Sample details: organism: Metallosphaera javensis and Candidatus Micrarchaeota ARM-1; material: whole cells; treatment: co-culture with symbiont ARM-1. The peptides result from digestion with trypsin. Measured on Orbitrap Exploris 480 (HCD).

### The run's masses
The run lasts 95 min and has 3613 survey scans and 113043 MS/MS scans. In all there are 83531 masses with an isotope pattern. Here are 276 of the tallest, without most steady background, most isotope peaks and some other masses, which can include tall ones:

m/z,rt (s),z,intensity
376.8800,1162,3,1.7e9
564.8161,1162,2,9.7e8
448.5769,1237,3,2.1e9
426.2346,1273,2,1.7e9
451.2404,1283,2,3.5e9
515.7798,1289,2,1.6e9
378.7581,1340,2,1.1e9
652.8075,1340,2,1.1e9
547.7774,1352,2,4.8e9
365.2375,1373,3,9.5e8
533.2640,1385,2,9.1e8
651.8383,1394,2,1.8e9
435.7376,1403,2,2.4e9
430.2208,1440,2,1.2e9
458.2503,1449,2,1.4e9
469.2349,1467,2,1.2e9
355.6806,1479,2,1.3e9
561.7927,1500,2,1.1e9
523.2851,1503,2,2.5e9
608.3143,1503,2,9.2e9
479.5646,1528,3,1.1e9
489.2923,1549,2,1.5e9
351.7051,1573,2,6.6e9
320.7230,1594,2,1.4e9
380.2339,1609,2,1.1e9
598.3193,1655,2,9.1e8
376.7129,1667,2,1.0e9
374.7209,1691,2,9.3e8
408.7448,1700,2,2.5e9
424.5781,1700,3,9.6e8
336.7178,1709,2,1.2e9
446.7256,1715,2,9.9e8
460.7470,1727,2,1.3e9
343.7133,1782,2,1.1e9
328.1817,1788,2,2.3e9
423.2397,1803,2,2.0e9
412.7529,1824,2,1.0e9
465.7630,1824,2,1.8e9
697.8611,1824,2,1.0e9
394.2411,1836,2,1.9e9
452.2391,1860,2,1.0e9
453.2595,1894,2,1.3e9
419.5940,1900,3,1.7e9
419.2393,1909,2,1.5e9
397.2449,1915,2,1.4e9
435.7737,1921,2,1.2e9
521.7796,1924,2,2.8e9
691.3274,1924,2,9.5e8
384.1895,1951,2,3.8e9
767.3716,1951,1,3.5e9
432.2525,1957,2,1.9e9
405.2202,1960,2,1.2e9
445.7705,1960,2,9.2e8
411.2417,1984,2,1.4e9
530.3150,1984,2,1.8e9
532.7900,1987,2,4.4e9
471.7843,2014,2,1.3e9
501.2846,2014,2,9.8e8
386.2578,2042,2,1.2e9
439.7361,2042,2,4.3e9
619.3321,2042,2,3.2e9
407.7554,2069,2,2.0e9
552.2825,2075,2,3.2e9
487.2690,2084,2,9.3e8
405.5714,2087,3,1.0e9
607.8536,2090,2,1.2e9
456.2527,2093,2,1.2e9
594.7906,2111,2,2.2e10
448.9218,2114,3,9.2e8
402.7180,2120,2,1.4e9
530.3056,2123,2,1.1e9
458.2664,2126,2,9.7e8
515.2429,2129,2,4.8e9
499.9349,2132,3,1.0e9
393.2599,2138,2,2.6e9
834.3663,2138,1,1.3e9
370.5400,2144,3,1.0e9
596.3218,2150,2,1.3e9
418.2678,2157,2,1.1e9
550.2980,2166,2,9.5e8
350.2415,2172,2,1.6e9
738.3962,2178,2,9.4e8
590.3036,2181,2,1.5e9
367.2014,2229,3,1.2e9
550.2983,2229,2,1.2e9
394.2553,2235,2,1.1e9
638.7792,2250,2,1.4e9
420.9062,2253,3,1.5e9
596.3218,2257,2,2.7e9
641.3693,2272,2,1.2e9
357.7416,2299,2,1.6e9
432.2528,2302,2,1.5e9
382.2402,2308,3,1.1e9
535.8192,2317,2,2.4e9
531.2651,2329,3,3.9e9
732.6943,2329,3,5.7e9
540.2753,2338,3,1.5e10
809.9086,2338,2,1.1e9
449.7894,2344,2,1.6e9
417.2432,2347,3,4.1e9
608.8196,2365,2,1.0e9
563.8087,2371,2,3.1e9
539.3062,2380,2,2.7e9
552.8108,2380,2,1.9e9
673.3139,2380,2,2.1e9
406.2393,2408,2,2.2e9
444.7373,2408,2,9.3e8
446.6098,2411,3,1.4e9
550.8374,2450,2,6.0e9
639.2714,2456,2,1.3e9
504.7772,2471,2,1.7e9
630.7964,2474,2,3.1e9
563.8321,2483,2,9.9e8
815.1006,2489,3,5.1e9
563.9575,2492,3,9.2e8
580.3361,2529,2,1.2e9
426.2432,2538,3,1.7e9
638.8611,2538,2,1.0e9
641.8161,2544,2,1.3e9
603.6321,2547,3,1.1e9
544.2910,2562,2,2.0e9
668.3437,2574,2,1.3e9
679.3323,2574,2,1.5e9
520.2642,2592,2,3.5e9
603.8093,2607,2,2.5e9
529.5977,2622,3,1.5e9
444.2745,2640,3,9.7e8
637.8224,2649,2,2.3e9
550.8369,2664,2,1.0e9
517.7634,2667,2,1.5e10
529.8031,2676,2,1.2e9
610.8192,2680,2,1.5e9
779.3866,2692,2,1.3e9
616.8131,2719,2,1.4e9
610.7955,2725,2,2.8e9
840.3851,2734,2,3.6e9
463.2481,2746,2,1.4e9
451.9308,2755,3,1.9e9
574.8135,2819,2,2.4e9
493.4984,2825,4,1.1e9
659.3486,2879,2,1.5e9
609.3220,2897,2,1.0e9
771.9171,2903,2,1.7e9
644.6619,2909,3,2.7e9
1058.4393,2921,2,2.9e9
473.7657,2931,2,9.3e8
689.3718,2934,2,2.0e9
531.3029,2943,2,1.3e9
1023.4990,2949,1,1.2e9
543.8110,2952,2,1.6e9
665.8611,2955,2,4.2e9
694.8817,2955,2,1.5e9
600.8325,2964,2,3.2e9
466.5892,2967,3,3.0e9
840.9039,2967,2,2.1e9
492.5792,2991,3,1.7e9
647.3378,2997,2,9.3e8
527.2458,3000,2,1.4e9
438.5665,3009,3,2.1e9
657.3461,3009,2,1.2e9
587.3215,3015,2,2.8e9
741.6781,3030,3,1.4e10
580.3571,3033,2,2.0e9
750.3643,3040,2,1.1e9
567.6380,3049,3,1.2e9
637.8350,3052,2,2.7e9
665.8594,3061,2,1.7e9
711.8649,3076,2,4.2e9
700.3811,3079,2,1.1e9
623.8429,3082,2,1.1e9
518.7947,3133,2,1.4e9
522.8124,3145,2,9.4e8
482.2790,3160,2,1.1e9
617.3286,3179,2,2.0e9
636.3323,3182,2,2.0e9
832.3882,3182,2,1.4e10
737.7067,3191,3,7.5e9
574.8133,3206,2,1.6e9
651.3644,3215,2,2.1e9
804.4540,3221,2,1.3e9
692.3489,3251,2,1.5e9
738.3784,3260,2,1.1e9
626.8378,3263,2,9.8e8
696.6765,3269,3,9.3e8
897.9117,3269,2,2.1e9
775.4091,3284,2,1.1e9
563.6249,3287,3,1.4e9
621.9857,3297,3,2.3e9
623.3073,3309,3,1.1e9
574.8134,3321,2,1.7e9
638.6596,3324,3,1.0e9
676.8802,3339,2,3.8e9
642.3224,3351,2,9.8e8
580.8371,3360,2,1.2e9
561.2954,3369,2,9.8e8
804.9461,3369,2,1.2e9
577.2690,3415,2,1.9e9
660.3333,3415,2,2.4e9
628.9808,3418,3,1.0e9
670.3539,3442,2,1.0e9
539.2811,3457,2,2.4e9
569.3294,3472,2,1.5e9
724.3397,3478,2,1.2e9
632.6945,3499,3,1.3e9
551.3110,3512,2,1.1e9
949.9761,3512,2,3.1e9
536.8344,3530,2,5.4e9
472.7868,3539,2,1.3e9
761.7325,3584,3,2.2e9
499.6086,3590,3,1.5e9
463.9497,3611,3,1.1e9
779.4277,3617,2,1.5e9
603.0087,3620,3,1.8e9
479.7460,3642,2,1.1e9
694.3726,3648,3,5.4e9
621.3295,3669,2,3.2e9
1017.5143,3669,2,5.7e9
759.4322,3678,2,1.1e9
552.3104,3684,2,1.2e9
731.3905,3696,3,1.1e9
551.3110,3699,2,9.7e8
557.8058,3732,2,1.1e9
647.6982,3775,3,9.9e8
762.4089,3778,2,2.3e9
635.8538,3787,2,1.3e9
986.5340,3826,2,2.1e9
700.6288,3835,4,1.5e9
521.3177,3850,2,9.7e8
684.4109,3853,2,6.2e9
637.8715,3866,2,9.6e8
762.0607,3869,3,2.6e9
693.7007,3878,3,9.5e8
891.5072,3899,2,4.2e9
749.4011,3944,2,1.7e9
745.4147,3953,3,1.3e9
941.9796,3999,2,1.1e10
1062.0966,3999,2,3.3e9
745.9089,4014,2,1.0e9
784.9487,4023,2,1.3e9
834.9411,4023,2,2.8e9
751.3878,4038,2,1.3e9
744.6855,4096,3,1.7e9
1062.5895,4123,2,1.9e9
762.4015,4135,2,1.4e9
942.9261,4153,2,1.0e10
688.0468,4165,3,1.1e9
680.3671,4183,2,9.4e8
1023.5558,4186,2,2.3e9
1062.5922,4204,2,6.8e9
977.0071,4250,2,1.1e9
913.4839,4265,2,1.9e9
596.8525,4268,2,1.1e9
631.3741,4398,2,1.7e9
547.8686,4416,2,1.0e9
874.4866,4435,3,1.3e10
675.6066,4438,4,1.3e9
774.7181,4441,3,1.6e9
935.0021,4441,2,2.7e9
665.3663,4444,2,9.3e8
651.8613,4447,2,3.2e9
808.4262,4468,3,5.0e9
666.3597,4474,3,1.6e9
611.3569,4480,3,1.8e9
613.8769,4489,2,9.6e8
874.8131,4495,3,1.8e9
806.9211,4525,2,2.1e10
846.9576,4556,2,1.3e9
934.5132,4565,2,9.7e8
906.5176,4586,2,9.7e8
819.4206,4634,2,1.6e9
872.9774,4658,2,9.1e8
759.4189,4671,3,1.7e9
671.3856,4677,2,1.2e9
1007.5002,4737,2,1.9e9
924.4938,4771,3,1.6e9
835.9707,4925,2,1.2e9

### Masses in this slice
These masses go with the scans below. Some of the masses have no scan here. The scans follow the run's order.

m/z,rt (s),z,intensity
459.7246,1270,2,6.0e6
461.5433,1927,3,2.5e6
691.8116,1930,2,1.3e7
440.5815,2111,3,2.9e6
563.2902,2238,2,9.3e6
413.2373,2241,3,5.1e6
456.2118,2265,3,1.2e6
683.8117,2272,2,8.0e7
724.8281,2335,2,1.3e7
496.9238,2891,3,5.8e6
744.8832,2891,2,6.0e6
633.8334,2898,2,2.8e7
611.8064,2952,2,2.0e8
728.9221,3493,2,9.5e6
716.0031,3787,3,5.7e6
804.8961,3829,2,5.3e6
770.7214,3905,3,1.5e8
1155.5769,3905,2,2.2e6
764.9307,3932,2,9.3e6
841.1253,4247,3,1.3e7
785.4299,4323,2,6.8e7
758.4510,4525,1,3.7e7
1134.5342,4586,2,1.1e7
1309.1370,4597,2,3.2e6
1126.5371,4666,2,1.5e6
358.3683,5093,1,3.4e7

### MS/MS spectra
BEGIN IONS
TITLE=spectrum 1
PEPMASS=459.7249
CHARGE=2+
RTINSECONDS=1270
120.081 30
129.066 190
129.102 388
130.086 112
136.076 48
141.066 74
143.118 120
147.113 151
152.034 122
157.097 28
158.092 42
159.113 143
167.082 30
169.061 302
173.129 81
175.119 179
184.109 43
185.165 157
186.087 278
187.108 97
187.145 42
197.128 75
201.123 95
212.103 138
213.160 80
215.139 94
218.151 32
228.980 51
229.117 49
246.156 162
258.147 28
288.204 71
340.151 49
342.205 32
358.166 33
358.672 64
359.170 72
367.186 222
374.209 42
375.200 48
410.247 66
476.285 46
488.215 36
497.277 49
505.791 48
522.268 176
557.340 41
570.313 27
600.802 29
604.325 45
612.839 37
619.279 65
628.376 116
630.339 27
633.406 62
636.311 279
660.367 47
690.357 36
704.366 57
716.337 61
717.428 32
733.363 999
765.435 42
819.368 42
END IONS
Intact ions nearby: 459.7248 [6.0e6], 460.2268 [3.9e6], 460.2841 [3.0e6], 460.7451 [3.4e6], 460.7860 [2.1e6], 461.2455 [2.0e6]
Fragment assignments:
| m/z | ion |
|---|---|
| 120.08 | imm(F) |
| 158.09 | a2 |
| 169.06 | b2-NH3 |
| 175.12 | y1 |
| 184.11 | int PN-CO |
| 186.09 | b2 |
| 212.10 | int PN |
| 246.16 | y2 |
| 358.67 | y6-NH3 2+ |
| 359.17 | int PNF |
| 367.19 | y6 2+ |
| 375.20 | y3 |
| 488.22 | int PNFE |
| 522.27 | y4 |
| 619.28 | y5-NH3 |
| 636.31 | y5 |
| 716.34 | y6-NH3 |
| 733.36 | y6 |
Sequence: GQPNFEAR (confidence 0.95)

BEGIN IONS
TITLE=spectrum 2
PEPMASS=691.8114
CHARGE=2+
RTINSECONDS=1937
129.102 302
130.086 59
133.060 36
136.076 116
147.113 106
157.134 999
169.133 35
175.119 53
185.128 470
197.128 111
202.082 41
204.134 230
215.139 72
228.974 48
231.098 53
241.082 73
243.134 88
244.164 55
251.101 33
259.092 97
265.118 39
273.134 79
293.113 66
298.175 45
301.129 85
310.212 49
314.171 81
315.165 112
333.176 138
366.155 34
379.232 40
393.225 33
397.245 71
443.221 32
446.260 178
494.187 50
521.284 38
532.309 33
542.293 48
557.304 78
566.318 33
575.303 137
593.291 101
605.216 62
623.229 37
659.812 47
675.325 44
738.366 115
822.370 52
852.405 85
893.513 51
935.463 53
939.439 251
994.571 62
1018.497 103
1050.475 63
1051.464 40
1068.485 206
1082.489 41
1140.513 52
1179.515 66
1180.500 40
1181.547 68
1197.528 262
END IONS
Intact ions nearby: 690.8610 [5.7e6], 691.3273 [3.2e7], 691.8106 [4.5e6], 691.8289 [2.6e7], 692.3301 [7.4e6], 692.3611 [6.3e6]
Fragment assignments:
| m/z | ion |
|---|---|
| 136.08 | imm(Y) |
| 175.12 | y1 |
| 273.13 | a2 |
| 301.13 | b2 |
| 521.28 | y5 |
| 659.81 | precursor-CH4SO 2+ |
| 822.37 | y8 |
| 935.46 | y9 |
| 1018.50 | y10-CH4SO |
| 1082.49 | y10 |
Sequence: HYM(ox)IADDAFAGR (confidence 0.90)
Looks chimeric with: ALEESNYELEGK, charge 2, m/z 691.33; its peaks: y1 147.11, b2 185.13, y2 204.13, b3 314.17, y3 333.18, y4 446.26, y5 575.30, y6 738.37, y7 852.41, y8 939.44, y9 1068.49, y10 1197.53

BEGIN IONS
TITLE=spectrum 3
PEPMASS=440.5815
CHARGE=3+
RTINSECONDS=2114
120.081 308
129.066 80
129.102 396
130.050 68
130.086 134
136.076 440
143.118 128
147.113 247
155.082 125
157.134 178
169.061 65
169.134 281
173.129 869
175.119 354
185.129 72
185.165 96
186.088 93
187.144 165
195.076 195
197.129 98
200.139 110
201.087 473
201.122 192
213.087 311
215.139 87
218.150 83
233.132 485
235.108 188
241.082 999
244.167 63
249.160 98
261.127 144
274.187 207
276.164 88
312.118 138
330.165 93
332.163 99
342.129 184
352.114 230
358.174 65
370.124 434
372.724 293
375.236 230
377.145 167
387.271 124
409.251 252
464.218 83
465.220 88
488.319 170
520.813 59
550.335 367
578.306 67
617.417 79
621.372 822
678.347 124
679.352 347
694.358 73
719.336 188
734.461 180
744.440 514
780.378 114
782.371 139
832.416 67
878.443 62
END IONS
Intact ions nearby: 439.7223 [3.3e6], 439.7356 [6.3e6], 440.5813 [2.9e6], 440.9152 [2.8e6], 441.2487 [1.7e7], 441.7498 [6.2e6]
Fragment assignments:
| m/z | ion |
|---|---|
| 120.08 | imm(F) |
| 175.12 | y1 |
| 235.11 | a2 |
| 276.16 | y2 |
| 375.24 | y3 |
| 488.32 | y4 |
| 520.81 | y9-NH3 2+ |
| 719.34 | b6 |
| 832.42 | b7 |
Sequence: DFQK(me)GEILVTR (confidence 0.20) or D(me)FQKGEILVTR (confidence 0.15) or DFQKGE(me)ILVTR (confidence 0.05)

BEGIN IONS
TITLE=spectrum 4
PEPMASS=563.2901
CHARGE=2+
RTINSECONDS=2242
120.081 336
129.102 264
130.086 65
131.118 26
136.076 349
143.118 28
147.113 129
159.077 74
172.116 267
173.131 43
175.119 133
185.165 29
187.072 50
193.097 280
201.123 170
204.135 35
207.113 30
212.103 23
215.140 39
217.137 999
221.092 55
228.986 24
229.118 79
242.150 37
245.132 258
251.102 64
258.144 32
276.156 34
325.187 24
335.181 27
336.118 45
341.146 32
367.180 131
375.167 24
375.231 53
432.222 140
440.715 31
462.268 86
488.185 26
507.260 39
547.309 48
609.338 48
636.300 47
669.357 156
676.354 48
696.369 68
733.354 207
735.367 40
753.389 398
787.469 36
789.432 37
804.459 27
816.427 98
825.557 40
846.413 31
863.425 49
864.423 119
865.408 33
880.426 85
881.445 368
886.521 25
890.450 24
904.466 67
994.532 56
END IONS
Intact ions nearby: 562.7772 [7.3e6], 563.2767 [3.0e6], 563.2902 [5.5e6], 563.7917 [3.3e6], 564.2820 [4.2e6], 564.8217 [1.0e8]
Fragment assignments:
| m/z | ion |
|---|---|
| 120.08 | imm(F) |
| 175.12 | y1 |
| 201.12 | int SI |
| 217.14 | a2 |
| 242.15 | int LQ |
| 245.13 | b2 |
| 375.23 | y3 |
| 432.22 | y8-H2O 2+ |
| 462.27 | y4 |
| 609.34 | y5 |
| 696.37 | y6 |
| 753.39 | y7 |
| 864.42 | y8-NH3 |
| 881.45 | y8 |
| 994.53 | y9 |
Sequence: MLQGSFSSIR (confidence 0.99)

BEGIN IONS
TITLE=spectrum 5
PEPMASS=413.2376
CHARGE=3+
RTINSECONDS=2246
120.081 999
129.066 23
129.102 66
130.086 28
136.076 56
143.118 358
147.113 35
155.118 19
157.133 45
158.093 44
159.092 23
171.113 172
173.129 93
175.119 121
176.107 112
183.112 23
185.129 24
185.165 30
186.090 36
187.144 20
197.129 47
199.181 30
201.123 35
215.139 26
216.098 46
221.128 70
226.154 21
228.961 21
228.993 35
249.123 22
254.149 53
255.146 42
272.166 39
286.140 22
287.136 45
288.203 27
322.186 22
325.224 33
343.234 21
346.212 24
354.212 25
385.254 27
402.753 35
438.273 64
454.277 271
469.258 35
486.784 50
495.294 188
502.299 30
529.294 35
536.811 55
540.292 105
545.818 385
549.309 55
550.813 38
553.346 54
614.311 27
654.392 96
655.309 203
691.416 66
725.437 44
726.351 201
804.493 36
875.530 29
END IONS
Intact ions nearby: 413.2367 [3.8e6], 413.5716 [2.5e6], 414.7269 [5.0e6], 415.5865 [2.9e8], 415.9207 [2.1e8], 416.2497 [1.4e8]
Fragment assignments:
| m/z | ion |
|---|---|
| 120.08 | imm(F) |
| 157.13 | int AL-CO |
| 185.13 | int AL |
| 201.12 | y4-NH3 2+ |
| 216.10 | int TN |
| 221.13 | a2 |
| 249.12 | b2 |
| 287.14 | int TNA |
| 346.21 | y6 2+ |
| 402.75 | y7 2+ |
| 438.27 | y8 2+ |
| 486.78 | y9-NH3 2+ |
| 495.29 | y9 2+ |
| 536.81 | y10-H2O 2+ |
| 545.82 | y10 2+ |
| 549.31 | y5 |
| 691.42 | y6 |
| 804.49 | y7 |
| 875.53 | y8 |
Sequence: FTNALK(me)MLK(me)GS (confidence 0.90)

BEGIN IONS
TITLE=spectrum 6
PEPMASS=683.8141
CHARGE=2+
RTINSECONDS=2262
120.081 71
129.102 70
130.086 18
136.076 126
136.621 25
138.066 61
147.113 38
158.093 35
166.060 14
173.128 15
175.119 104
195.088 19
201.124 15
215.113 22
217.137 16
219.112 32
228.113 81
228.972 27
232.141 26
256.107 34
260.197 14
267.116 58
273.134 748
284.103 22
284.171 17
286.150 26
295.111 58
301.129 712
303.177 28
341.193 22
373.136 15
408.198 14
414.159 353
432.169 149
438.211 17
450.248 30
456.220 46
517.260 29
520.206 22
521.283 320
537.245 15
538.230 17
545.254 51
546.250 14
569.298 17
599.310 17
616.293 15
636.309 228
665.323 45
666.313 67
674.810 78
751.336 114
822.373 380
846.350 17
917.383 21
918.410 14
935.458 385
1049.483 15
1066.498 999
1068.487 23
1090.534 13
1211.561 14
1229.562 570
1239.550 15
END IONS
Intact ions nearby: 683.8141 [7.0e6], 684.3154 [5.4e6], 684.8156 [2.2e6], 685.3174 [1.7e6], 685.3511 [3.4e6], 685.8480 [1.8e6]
Compared with scan 2, the neutral mass is about 15.99 Da lighter. Recurring here: scan 2's b2, y1, y5, y8 and y9. Moved by the same mass: that scan's y10 to 1066.50.
Fragment assignments:
| m/z | ion |
|---|---|
| 120.08 | imm(F) |
| 136.08 | imm(Y) |
| 158.09 | y1-NH3 |
| 175.12 | y1 |
| 215.11 | y2-NH3 |
| 219.11 | int AF |
| 232.14 | y2 |
| 267.12 | int YM-CO |
| 273.13 | a2 |
| 286.15 | y3-NH3 |
| 295.11 | int YM |
| 301.13 | b2 |
| 303.18 | y3 |
| 373.14 | int ADDA |
| 408.20 | int YMI |
| 414.16 | b3-H2O |
| 432.17 | b3 |
| 450.25 | y4 |
| 517.26 | a4 |
| 521.28 | y5 |
| 545.25 | b4 |
| 616.29 | b5 |
| 636.31 | y6 |
| 674.81 | precursor-H2O 2+ |
| 751.34 | y7 |
| 822.37 | y8 |
| 846.35 | b7 |
| 917.38 | b8 |
| 935.46 | y9 |
| 1066.50 | y10 |
| 1211.56 | y11-H2O |
| 1229.56 | y11 |
Sequence: HYMIADDAFAGR (confidence 0.99)

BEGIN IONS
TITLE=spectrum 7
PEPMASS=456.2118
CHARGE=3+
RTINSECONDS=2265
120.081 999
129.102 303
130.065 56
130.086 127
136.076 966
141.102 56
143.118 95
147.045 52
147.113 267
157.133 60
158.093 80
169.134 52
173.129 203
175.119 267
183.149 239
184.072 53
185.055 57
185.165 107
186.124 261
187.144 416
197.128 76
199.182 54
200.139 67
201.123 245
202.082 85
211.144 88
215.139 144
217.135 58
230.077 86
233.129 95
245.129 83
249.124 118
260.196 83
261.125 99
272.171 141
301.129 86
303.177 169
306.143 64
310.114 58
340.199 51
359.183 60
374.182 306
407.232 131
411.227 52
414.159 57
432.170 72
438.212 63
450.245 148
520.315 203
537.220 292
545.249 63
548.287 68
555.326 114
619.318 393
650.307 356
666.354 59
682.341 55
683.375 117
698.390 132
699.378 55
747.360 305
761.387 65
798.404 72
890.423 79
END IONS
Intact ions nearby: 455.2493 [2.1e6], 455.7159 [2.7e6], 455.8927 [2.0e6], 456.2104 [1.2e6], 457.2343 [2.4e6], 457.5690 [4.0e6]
The same neutral mass as scan 6, in a different charge state and at about the same time. Recurring here: that scan's b2, b3, b4, y1, y3 and y4.
Fragment assignments:
| m/z | ion |
|---|---|
| 120.08 | imm(F) |
| 136.08 | imm(Y) |
| 158.09 | y1-NH3 |
| 175.12 | y1 |
| 301.13 | b2 |
| 303.18 | y3 |
| 414.16 | b3-H2O |
| 432.17 | b3 |
| 450.25 | y4 |
| 545.25 | b4 |
Sequence: HYMIADDAFAGR (confidence 0.99)

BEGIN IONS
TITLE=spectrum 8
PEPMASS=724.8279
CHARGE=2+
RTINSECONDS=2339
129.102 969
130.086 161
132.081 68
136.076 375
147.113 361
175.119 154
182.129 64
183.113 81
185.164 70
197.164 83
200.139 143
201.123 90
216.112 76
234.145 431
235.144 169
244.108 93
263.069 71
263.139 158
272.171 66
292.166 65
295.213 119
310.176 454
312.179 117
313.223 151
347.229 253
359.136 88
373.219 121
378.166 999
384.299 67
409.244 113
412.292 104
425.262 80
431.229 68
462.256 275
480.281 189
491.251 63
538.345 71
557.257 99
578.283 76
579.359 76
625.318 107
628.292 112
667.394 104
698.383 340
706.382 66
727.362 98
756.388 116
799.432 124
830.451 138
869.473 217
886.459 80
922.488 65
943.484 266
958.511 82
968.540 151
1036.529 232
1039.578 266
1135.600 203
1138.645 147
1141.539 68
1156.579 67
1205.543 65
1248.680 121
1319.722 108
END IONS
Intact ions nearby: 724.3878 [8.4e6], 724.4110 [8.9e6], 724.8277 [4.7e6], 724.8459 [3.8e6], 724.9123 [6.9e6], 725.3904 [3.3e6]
Fragment assignments:
| m/z | ion |
|---|---|
| 175.12 | y1 |
| 216.11 | a2 |
| 244.11 | b2 |
| 272.17 | y2 |
| 359.14 | b3 |
| 373.22 | y3 |
| 698.38 | y6 |
| 799.43 | y7 |
| 886.46 | y8 |
| 943.48 | y9 |
| 1205.54 | y11 |
Sequence: GWDM(ox)GSTPIDTPR (confidence 0.90)

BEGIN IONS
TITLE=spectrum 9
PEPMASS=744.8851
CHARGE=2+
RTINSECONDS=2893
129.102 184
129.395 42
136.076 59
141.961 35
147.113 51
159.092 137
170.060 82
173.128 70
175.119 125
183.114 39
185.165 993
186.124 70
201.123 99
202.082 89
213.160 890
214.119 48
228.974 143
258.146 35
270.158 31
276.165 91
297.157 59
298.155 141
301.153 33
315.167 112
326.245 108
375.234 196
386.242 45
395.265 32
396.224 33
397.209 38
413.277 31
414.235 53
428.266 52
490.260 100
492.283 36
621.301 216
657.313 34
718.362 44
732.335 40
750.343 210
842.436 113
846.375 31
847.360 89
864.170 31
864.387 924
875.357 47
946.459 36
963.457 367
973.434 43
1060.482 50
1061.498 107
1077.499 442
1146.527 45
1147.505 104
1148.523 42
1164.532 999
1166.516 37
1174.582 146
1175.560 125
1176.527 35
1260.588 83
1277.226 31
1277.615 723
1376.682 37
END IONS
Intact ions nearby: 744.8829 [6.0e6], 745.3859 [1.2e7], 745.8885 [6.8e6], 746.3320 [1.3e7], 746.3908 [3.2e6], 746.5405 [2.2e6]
Fragment assignments:
| m/z | ion |
|---|---|
| 129.10 | y1-H2O |
| 147.11 | y1 |
| 159.09 | imm(W) |
| 258.15 | y2-H2O |
| 298.16 | b2-NH3 |
| 428.27 | b3 |
| 718.36 | y6 |
| 842.44 | b7 |
| 946.46 | y8 |
| 1061.50 | y9 |
| 1174.58 | y10 |
Sequence: WKIDEVAELEEK (confidence 0.90)

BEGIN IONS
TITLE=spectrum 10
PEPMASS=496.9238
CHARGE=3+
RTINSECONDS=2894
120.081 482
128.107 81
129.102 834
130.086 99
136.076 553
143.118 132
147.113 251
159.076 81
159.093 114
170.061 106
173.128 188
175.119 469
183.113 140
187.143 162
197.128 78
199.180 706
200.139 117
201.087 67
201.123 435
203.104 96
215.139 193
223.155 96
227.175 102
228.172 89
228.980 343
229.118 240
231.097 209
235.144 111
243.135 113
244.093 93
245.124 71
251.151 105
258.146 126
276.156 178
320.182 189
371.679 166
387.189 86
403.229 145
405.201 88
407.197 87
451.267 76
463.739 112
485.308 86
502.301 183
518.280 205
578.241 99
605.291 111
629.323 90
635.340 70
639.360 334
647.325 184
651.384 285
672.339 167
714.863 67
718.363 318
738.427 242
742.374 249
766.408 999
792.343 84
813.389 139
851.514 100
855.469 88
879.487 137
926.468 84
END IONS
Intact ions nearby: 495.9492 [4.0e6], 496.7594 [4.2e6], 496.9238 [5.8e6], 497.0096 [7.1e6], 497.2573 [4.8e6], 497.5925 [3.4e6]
Fragment assignments:
| m/z | ion |
|---|---|
| 129.10 | y1-H2O |
| 130.09 | y1-NH3 |
| 147.11 | y1 |
| 159.09 | imm(W) |
| 203.10 | y3 2+ |
| 258.15 | y2-H2O |
| 276.16 | y2 |
| 387.19 | y3-H2O |
| 405.20 | y3 |
| 518.28 | y4 |
| 629.32 | y5-H2O |
| 647.33 | y5 |
| 672.34 | b5 |
| 718.36 | y6 |
Sequence: WKIDEVAELEEK (confidence 0.99)

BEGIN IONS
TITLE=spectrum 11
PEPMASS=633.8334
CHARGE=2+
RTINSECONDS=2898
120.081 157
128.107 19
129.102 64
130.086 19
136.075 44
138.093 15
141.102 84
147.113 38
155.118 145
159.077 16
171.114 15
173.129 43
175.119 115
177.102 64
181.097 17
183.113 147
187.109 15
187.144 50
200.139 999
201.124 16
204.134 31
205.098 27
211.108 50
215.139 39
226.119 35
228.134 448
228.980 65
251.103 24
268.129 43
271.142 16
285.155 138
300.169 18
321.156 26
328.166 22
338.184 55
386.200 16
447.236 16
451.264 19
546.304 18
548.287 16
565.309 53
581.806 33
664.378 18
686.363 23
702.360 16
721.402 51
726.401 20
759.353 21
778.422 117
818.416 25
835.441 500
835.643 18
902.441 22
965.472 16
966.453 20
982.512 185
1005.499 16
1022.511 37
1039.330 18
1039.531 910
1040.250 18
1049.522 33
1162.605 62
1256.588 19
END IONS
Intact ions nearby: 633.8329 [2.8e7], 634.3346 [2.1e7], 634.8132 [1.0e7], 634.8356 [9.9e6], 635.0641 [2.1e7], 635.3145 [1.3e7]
Fragment assignments:
| m/z | ion |
|---|---|
| 120.08 | imm(F) |
| 136.08 | imm(Y) |
| 171.11 | int IG |
| 175.12 | y1 |
| 177.10 | int GF-CO |
| 200.14 | a2 |
| 205.10 | int GF |
| 211.11 | b2-NH3 |
| 228.13 | b2 |
| 268.13 | b3-NH3 |
| 271.14 | int GVN |
| 285.16 | b3 |
| 321.16 | y2-NH3 |
| 338.18 | y2 |
| 451.26 | y3 |
| 548.29 | y4-NH3 |
| 565.31 | y4 |
| 664.38 | y5 |
| 702.36 | b8 |
| 721.40 | y6 |
| 778.42 | y7 |
| 818.42 | y8-NH3 |
| 835.44 | y8 |
| 982.51 | y9 |
| 1022.51 | y10-NH3 |
| 1039.53 | y10 |
Sequence: NIGFGGGVNIYR (confidence 0.99)

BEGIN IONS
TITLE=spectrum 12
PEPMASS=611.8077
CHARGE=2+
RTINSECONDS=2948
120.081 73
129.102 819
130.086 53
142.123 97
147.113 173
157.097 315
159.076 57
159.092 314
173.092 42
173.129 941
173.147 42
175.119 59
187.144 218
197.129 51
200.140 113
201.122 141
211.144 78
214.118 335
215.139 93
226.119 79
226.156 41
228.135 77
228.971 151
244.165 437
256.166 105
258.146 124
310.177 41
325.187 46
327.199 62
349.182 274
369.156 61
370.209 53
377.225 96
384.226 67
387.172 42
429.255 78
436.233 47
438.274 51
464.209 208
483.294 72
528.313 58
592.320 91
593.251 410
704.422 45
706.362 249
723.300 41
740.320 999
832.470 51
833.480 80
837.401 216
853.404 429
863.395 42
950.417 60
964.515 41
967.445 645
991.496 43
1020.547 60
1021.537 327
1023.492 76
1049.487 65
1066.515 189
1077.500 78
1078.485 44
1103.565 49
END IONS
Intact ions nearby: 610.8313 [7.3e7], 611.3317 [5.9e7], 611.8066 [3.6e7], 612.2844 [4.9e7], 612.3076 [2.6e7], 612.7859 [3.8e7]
Fragment assignments:
| m/z | ion |
|---|---|
| 120.08 | imm(F) |
| 129.10 | a2 |
| 157.10 | b2 |
| 175.12 | y1 |
| 200.14 | int NL-CO |
| 214.12 | int VN |
| 228.14 | int NL |
| 256.17 | b3 |
| 349.18 | y3 |
| 370.21 | b4 |
| 464.21 | y4 |
| 483.29 | b5 |
| 593.25 | y5 |
| 723.30 | y6-NH3 |
| 740.32 | y6 |
| 853.40 | y7 |
| 950.42 | y8-NH3 |
| 967.45 | y8 |
| 1049.49 | y9-NH3 |
| 1066.52 | y9 |
Sequence: GVVNLFEDSSR (confidence 0.99)

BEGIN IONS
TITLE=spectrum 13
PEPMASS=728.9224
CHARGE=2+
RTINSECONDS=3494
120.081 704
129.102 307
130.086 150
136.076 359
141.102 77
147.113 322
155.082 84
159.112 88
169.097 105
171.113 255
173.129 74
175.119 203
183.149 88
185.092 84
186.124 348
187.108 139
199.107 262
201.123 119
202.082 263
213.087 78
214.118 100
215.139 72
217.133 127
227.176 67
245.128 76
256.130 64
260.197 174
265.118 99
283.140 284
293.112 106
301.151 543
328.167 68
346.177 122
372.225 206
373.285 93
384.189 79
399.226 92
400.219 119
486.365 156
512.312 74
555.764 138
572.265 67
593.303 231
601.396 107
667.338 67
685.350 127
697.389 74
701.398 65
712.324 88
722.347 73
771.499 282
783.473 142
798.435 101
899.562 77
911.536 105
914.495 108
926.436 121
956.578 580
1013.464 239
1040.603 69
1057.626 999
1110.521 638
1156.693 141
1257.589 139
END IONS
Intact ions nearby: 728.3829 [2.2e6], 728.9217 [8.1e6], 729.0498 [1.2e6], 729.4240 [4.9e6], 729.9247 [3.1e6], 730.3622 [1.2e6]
Fragment assignments:
| m/z | ion |
|---|---|
| 129.10 | y1-H2O |
| 130.09 | y1-NH3 |
| 147.11 | y1 |
| 159.11 | a2 |
| 169.10 | b2-H2O |
| 187.11 | b2 |
| 260.20 | y2 |
| 283.14 | b3-H2O |
| 301.15 | b3 |
| 372.23 | a4 |
| 373.29 | y3 |
| 399.23 | int GLN(deam)L |
| 400.22 | b4 |
| 486.37 | y4 |
| 601.40 | y5 |
| 771.50 | y7 |
| 899.56 | y8 |
| 956.58 | y9 |
| 1040.60 | y10-NH3 |
| 1057.63 | y10 |
| 1156.69 | y11 |
Sequence: VSNVTGQGLN(deam)LLIK (confidence 0.99)

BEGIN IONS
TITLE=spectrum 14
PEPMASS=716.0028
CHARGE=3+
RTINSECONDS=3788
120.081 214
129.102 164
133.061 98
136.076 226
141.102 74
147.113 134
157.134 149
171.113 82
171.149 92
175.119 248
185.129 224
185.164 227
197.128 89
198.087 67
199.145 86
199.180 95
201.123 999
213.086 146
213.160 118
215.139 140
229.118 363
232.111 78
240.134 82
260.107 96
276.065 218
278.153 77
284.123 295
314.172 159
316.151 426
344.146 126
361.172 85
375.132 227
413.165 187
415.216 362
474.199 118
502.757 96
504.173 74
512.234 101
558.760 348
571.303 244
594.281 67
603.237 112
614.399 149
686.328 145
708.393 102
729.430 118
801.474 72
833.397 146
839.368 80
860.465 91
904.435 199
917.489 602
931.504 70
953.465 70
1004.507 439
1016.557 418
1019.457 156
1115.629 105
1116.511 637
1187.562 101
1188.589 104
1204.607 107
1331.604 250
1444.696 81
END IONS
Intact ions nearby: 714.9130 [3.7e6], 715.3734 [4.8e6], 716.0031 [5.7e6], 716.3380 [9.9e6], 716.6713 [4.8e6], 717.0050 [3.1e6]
Fragment assignments:
| m/z | ion |
|---|---|
| 120.08 | imm(F) |
| 129.10 | y1-H2O |
| 147.11 | y1 |
| 171.11 | int IG |
| 171.15 | int VV-CO |
| 185.16 | int VI-CO |
| 199.15 | int VV |
| 201.12 | a2 |
| 213.09 | int PD |
| 213.16 | int VI |
| 229.12 | b2 |
| 232.11 | int C(cam)V-CO |
| 260.11 | int C(cam)V |
| 276.07 | int DC(cam) |
| 278.15 | y2 |
| 284.12 | int APD |
| 316.15 | a3 |
| 344.15 | b3 |
| 375.13 | int DC(cam)V |
| 415.22 | y3 |
| 474.20 | int DC(cam)VV |
| 504.17 | b4 |
| 558.76 | y10 2+ |
| 571.30 | y5 |
| 594.28 | y11 2+ |
| 603.24 | b5 |
| 686.33 | y6 |
| 833.40 | y7 |
| 904.44 | y8 |
| 1019.46 | y9 |
| 1116.51 | y10 |
| 1187.56 | y11 |
| 1331.60 | y13 |
| 1444.70 | y14 |
Sequence: DIDC(cam)VVIGSAPDAFDGVHMK (confidence 0.99)

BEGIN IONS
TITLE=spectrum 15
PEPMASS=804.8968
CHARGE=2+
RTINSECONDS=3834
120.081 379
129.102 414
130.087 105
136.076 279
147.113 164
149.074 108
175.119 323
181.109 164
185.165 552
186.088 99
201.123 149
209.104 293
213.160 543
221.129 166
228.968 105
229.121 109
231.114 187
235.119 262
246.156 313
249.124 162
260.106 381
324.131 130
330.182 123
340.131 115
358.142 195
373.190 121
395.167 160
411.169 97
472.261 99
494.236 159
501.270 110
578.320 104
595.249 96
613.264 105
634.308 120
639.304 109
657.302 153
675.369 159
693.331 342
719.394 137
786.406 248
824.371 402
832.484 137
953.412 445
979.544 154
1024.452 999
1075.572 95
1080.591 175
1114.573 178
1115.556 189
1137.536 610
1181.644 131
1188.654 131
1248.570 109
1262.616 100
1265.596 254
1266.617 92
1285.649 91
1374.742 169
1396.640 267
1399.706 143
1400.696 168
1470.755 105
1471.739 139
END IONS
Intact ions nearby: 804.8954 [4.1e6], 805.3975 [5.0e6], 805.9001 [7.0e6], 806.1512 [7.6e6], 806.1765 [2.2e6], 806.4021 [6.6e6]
Fragment assignments:
| m/z | ion |
|---|---|
| 120.08 | imm(F) |
| 175.12 | y1 |
| 185.17 | a2 |
| 213.16 | b2 |
| 373.19 | int MQL |
| 472.26 | b4 |
| 693.33 | y6 |
| 824.37 | y7 |
| 953.41 | y8 |
| 1024.45 | y9 |
| 1137.54 | y10 |
| 1248.57 | y11-NH3 |
| 1265.60 | y11 |
| 1396.64 | y12 |
Sequence: LVMQLAEMGFNAER (confidence 0.99)

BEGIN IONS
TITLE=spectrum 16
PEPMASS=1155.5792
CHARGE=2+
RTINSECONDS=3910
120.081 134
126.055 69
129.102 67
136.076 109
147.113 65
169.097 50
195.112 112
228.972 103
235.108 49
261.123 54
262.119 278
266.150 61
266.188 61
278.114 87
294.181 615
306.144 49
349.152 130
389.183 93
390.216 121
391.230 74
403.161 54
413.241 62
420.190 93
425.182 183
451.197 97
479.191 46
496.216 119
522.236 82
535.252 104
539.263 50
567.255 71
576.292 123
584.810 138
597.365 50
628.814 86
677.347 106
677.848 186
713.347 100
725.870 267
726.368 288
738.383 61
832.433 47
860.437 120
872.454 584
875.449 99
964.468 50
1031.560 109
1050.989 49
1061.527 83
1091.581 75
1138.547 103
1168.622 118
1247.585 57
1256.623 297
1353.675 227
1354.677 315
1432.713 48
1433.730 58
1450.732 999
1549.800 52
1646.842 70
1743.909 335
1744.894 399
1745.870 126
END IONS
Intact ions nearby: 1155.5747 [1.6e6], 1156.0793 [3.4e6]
Fragment assignments:
| m/z | ion |
|---|---|
| 120.08 | imm(F) |
| 129.10 | y1-H2O |
| 136.08 | imm(Y) |
| 147.11 | y1 |
| 169.10 | int AP |
| 195.11 | int PP |
| 235.11 | int YA |
| 262.12 | b2 |
| 266.15 | int APP |
| 278.11 | int NY |
| 294.18 | int PPV |
| 306.14 | int YAA |
| 349.15 | int NYA |
| 390.22 | y3 |
| 420.19 | int NYAA |
| 425.18 | b3 |
| 479.19 | b4-NH3 |
| 496.22 | b4 |
| 539.26 | a5 |
| 567.26 | b5 |
| 576.29 | y4 |
| 628.81 | y10 2+ |
| 677.35 | y11 2+ |
| 713.35 | y5 |
| 725.87 | y12 2+ |
| 726.37 | y12 2+ M+1 |
| 832.43 | a8 |
| 860.44 | b8 |
| 872.45 | y15 2+ |
| 1256.62 | y10 |
| 1353.68 | y11 |
| 1354.68 | y11 M+1 |
| 1432.71 | y12-H2O |
| 1450.73 | y12 |
| 1549.80 | y13 |
| 1646.84 | y14 |
| 1743.91 | y15 |
Sequence: FNYAAPPVPPPPSYVHWWGK (confidence 0.99)

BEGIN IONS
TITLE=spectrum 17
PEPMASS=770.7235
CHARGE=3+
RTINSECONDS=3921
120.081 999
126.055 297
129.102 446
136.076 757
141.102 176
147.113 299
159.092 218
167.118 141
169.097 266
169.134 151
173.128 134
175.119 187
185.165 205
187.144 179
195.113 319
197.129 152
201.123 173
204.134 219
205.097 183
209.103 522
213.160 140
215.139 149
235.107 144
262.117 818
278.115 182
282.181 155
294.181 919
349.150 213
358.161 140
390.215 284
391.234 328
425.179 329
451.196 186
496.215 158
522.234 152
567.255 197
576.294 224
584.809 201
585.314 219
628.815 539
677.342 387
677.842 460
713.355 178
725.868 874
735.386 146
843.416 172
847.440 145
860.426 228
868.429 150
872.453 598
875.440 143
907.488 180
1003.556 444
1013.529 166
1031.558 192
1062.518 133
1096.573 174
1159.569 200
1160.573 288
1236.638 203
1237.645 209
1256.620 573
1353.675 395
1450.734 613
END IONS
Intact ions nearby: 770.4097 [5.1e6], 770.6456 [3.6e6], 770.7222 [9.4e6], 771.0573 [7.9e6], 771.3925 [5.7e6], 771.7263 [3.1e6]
The same neutral mass as scan 16, at another charge and at about the same time. Recurring here: that scan's y5, y10, y10 2+, y11, y11 2+, y12, y12 2+ and y15 2+.
Fragment assignments:
| m/z | ion |
|---|---|
| 120.08 | imm(F) |
| 129.10 | y1-H2O |
| 136.08 | imm(Y) |
| 141.10 | int AP-CO |
| 147.11 | y1 |
| 159.09 | imm(W) |
| 167.12 | int PP-CO |
| 169.10 | int AP |
| 169.13 | int PV-CO |
| 195.11 | int PP |
| 197.13 | int PV |
| 204.13 | y2 |
| 235.11 | int YA |
| 262.12 | b2 |
| 278.12 | int NY |
| 294.18 | int PPV |
| 349.15 | int NYA |
| 390.22 | y3 |
| 391.23 | int PPVP |
| 425.18 | b3 |
| 496.22 | b4 |
| 567.26 | b5 |
| 576.29 | y4 |
| 628.82 | y10 2+ |
| 677.34 | y11 2+ |
| 677.84 | y11 2+ M+1 |
| 713.36 | y5 |
| 725.87 | y12 2+ |
| 860.43 | b8 |
| 872.45 | y15 2+ |
| 1062.52 | y8 |
| 1159.57 | y9 |
| 1256.62 | y10 |
| 1353.68 | y11 |
| 1450.73 | y12 |
Sequence: FNYAAPPVPPPPSYVHWWGK (confidence 0.99)

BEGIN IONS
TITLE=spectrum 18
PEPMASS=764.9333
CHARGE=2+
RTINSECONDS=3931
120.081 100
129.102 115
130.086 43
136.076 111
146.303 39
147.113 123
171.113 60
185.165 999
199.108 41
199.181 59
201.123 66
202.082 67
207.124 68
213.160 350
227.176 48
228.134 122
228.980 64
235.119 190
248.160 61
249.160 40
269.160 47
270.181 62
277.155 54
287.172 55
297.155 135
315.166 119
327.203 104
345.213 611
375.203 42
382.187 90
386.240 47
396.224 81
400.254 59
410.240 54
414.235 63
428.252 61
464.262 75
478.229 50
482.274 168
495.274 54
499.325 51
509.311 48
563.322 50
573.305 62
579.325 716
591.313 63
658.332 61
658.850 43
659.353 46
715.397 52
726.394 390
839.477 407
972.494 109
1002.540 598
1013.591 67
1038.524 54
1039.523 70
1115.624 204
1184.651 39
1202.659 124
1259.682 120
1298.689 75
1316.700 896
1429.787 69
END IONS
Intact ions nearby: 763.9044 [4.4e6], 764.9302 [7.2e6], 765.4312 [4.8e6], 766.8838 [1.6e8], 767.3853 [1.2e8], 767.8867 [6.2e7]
Fragment assignments:
| m/z | ion |
|---|---|
| 120.08 | imm(F) |
| 129.10 | y1-H2O |
| 130.09 | y1-NH3 |
| 136.08 | imm(Y) |
| 147.11 | y1 |
| 171.11 | int LG |
| 185.17 | a2 |
| 199.11 | int PT |
| 201.12 | int SL |
| 202.08 | int GGS |
| 207.12 | int PH-CO |
| 213.16 | b2 |
| 228.13 | int LGG |
| 235.12 | int PH |
| 248.16 | y2 |
| 249.16 | int LY-CO |
| 270.18 | b3 |
| 277.16 | int LY |
| 315.17 | int LGGS |
| 327.20 | b4 |
| 345.21 | y3 |
| 382.19 | int FPH |
| 386.24 | a5 |
| 396.22 | b5-H2O |
| 414.24 | b5 |
| 464.26 | y4-H2O |
| 482.27 | y4 |
| 495.27 | int LFPH |
| 509.31 | b6-H2O |
| 579.33 | y5 |
| 658.85 | y12 2+ |
| 659.35 | y12 2+ M+1 |
| 715.40 | y13 2+ |
| 726.39 | y6 |
| 839.48 | y7 |
| 1002.54 | y8 |
| 1115.62 | y9 |
| 1184.65 | b11 |
| 1202.66 | y10 |
| 1259.68 | y11 |
| 1298.69 | y12-H2O |
| 1316.70 | y12 |
| 1429.79 | y13 |
Sequence: VLGGSLYLFPHPTK (confidence 0.99)

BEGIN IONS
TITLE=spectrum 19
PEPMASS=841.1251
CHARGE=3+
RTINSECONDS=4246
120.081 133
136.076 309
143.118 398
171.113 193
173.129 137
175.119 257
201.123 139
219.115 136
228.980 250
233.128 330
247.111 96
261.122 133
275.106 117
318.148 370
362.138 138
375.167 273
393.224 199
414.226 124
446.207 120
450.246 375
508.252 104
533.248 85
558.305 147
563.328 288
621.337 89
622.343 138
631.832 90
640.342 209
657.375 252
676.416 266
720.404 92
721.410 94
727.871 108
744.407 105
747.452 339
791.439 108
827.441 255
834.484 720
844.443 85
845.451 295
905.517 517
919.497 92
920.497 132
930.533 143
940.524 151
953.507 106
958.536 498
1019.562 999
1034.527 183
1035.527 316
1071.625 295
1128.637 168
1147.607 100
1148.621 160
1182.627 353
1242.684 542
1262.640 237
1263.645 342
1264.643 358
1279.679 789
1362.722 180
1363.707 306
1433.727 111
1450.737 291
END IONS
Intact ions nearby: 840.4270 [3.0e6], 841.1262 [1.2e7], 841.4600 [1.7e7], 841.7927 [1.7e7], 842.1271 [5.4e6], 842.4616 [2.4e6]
Fragment assignments:
| m/z | ion |
|---|---|
| 120.08 | imm(F) |
| 136.08 | imm(Y) |
| 143.12 | int IG-CO |
| 171.11 | int IG |
| 175.12 | y1 |
| 219.12 | int FA |
| 233.13 | int PY-CO |
| 261.12 | int PY |
| 318.15 | int MVS |
| 375.17 | int NPY |
| 393.22 | y3 |
| 414.23 | b8-H2O 2+ |
| 450.25 | y4 |
| 558.31 | b5 |
| 563.33 | y5 |
| 631.83 | y12-NH3 2+ |
| 640.34 | y12 2+ |
| 657.38 | b6 |
| 676.42 | y6 |
| 744.41 | b7 |
| 747.45 | y7 |
| 827.44 | b8-H2O |
| 834.48 | y8 |
| 844.44 | b16 2+ |
| 845.45 | b8 |
| 905.52 | y9 |
| 940.52 | b9-H2O |
| 958.54 | b9 |
| 1019.56 | y10 |
| 1071.63 | b10 |
| 1128.64 | b11 |
| 1182.63 | y11 |
| 1242.68 | b12 |
| 1262.64 | y12-NH3 |
| 1263.65 | y12-NH3 M+1 |
| 1264.64 | y12-NH3 M+2 |
| 1279.68 | y12 |
| 1433.73 | y14-NH3 |
| 1450.74 | y14 |
Sequence: VK(me)QGMVSTLIGNPYNASALLGFAR (confidence 0.80)

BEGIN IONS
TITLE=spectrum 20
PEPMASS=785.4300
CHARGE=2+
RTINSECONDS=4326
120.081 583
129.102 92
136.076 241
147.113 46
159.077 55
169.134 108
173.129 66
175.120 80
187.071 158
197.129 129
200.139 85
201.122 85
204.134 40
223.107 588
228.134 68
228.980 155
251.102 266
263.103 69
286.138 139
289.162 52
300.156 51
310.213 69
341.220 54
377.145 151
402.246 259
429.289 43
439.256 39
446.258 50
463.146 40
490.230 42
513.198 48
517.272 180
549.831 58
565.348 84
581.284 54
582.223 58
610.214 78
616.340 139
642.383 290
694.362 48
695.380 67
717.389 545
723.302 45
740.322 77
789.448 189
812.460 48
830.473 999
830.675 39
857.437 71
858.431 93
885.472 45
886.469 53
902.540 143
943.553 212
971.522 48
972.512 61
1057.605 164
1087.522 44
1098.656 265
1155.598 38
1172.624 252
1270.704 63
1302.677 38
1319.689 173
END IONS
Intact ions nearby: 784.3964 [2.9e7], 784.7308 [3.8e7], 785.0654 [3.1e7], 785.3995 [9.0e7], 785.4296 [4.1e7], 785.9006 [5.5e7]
Fragment assignments:
| m/z | ion |
|---|---|
| 120.08 | imm(F) |
| 129.10 | y1-H2O |
| 147.11 | y1 |
| 159.08 | a2 |
| 187.07 | b2 |
| 204.13 | y2 |
| 286.14 | b3 |
| 300.16 | int LEG |
| 310.21 | int PVL |
| 439.26 | int EPVL |
| 446.26 | y4 |
| 549.83 | y10 2+ |
| 642.38 | y6 |
| 789.45 | y7 |
| 902.54 | y8 |
| 1098.66 | y10 |
Sequence: GEVGEPVLFPVLEGK (confidence 0.99)

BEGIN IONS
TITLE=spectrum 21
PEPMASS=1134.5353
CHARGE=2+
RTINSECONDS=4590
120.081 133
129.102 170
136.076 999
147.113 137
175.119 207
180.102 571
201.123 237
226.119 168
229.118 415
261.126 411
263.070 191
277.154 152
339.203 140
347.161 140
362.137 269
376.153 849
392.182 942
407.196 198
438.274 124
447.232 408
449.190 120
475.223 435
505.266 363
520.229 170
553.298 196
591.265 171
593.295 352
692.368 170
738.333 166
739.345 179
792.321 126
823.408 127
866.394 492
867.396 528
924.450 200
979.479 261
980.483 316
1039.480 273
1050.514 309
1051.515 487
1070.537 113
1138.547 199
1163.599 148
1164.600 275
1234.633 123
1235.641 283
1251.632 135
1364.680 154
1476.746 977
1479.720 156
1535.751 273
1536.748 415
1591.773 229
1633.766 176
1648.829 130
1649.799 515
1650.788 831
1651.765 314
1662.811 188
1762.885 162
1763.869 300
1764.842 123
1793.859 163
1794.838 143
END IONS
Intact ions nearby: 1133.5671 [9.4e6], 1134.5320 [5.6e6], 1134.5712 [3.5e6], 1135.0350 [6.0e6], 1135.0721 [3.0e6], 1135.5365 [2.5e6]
Fragment assignments:
| m/z | ion |
|---|---|
| 129.10 | y1-H2O |
| 147.11 | y1 |
| 261.13 | b2 |
| 339.20 | int PQL |
| 362.14 | int M(ox)DV |
| 376.15 | b3 |
| 407.20 | y3 |
| 438.27 | int PQLV |
| 475.22 | b4 |
| 553.30 | int PQLVD |
| 593.30 | y5 |
| 692.37 | y6 |
| 792.32 | b7 |
| 823.41 | y7 |
| 924.45 | y8 |
| 1039.48 | y9 |
| 1138.55 | y10 |
| 1251.63 | y11 |
| 1476.75 | y13 |
| 1591.77 | y14 |
| 1662.81 | y15 |
| 1793.86 | y16 |
Sequence: LM(ox)DVMADPQLVDTMVSVMEK (confidence 0.99)

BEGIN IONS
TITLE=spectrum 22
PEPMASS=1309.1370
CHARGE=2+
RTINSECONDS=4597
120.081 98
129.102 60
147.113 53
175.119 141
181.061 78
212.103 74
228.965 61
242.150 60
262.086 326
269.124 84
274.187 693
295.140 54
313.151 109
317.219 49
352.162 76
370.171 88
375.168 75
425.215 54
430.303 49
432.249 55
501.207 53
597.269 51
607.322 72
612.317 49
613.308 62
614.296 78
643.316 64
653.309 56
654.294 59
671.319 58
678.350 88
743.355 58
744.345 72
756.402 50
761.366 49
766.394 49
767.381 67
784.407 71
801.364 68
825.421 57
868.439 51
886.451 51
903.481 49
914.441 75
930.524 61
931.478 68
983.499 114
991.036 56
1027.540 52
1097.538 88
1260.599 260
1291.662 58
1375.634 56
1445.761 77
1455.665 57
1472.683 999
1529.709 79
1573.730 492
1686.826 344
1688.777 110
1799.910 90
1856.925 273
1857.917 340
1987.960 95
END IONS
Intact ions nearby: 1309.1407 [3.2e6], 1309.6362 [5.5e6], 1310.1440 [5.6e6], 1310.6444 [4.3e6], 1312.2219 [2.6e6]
Fragment assignments: none
Sequence: not identified

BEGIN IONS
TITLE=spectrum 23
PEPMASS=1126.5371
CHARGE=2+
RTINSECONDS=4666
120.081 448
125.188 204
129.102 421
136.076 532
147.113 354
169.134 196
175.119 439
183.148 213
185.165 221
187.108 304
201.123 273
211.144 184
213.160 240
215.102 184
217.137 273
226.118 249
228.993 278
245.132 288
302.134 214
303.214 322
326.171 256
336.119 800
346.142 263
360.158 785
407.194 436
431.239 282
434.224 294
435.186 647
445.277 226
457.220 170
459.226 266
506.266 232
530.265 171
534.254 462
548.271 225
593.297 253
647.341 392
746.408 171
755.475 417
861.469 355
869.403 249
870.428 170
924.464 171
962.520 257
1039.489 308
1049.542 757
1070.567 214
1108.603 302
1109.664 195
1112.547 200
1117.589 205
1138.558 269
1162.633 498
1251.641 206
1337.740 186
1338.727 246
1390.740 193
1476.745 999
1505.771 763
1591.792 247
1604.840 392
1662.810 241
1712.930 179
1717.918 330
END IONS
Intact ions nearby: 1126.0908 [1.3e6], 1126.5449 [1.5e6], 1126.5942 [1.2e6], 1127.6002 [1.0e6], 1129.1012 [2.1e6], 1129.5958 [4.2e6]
Relative to scan 21, the neutral mass is about 16.00 Da lighter. Shared peaks include scan 21's y5, y8, y9, y10, y11, y13, y14 and y15. Shifted by that mass: that scan's b2 to 245.13, b3 to 360.16, b4 to 459.23.
Fragment assignments:
| m/z | ion |
|---|---|
| 129.10 | y1-H2O |
| 147.11 | y1 |
| 217.14 | a2 |
| 245.13 | b2 |
| 346.14 | int MDV |
| 360.16 | b3 |
| 407.19 | y3 |
| 459.23 | b4 |
| 506.27 | y4 |
| 593.30 | y5 |
| 924.46 | y8 |
| 1039.49 | y9 |
| 1138.56 | y10 |
| 1251.64 | y11 |
| 1476.75 | y13 |
| 1591.79 | y14 |
| 1662.81 | y15 |
Sequence: LMDVMADPQLVDTMVSVMEK (confidence 0.99)

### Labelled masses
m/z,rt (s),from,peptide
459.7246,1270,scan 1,GQPNFEAR
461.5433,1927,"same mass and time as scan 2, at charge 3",HYM(ox)IADDAFAGR
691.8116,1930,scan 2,HYM(ox)IADDAFAGR
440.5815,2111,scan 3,DFQK(me)GEILVTR (only a guess)
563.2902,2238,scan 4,MLQGSFSSIR
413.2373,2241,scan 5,FTNALK(me)MLK(me)GS
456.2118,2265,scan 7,HYMIADDAFAGR
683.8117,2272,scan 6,HYMIADDAFAGR
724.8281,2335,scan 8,GWDM(ox)GSTPIDTPR
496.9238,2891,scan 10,WKIDEVAELEEK
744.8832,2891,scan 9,WKIDEVAELEEK
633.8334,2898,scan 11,NIGFGGGVNIYR
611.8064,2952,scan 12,GVVNLFEDSSR
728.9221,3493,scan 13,VSNVTGQGLN(deam)LLIK
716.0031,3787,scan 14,DIDC(cam)VVIGSAPDAFDGVHMK
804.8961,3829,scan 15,LVMQLAEMGFNAER
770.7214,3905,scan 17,FNYAAPPVPPPPSYVHWWGK
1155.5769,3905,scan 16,FNYAAPPVPPPPSYVHWWGK
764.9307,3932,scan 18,VLGGSLYLFPHPTK
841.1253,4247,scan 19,VK(me)QGMVSTLIGNPYNASALLGFAR (uncertain)
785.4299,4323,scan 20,GEVGEPVLFPVLEGK
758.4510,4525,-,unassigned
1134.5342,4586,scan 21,LM(ox)DVMADPQLVDTMVSVMEK
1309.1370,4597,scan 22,unassigned
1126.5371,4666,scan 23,LMDVMADPQLVDTMVSVMEK
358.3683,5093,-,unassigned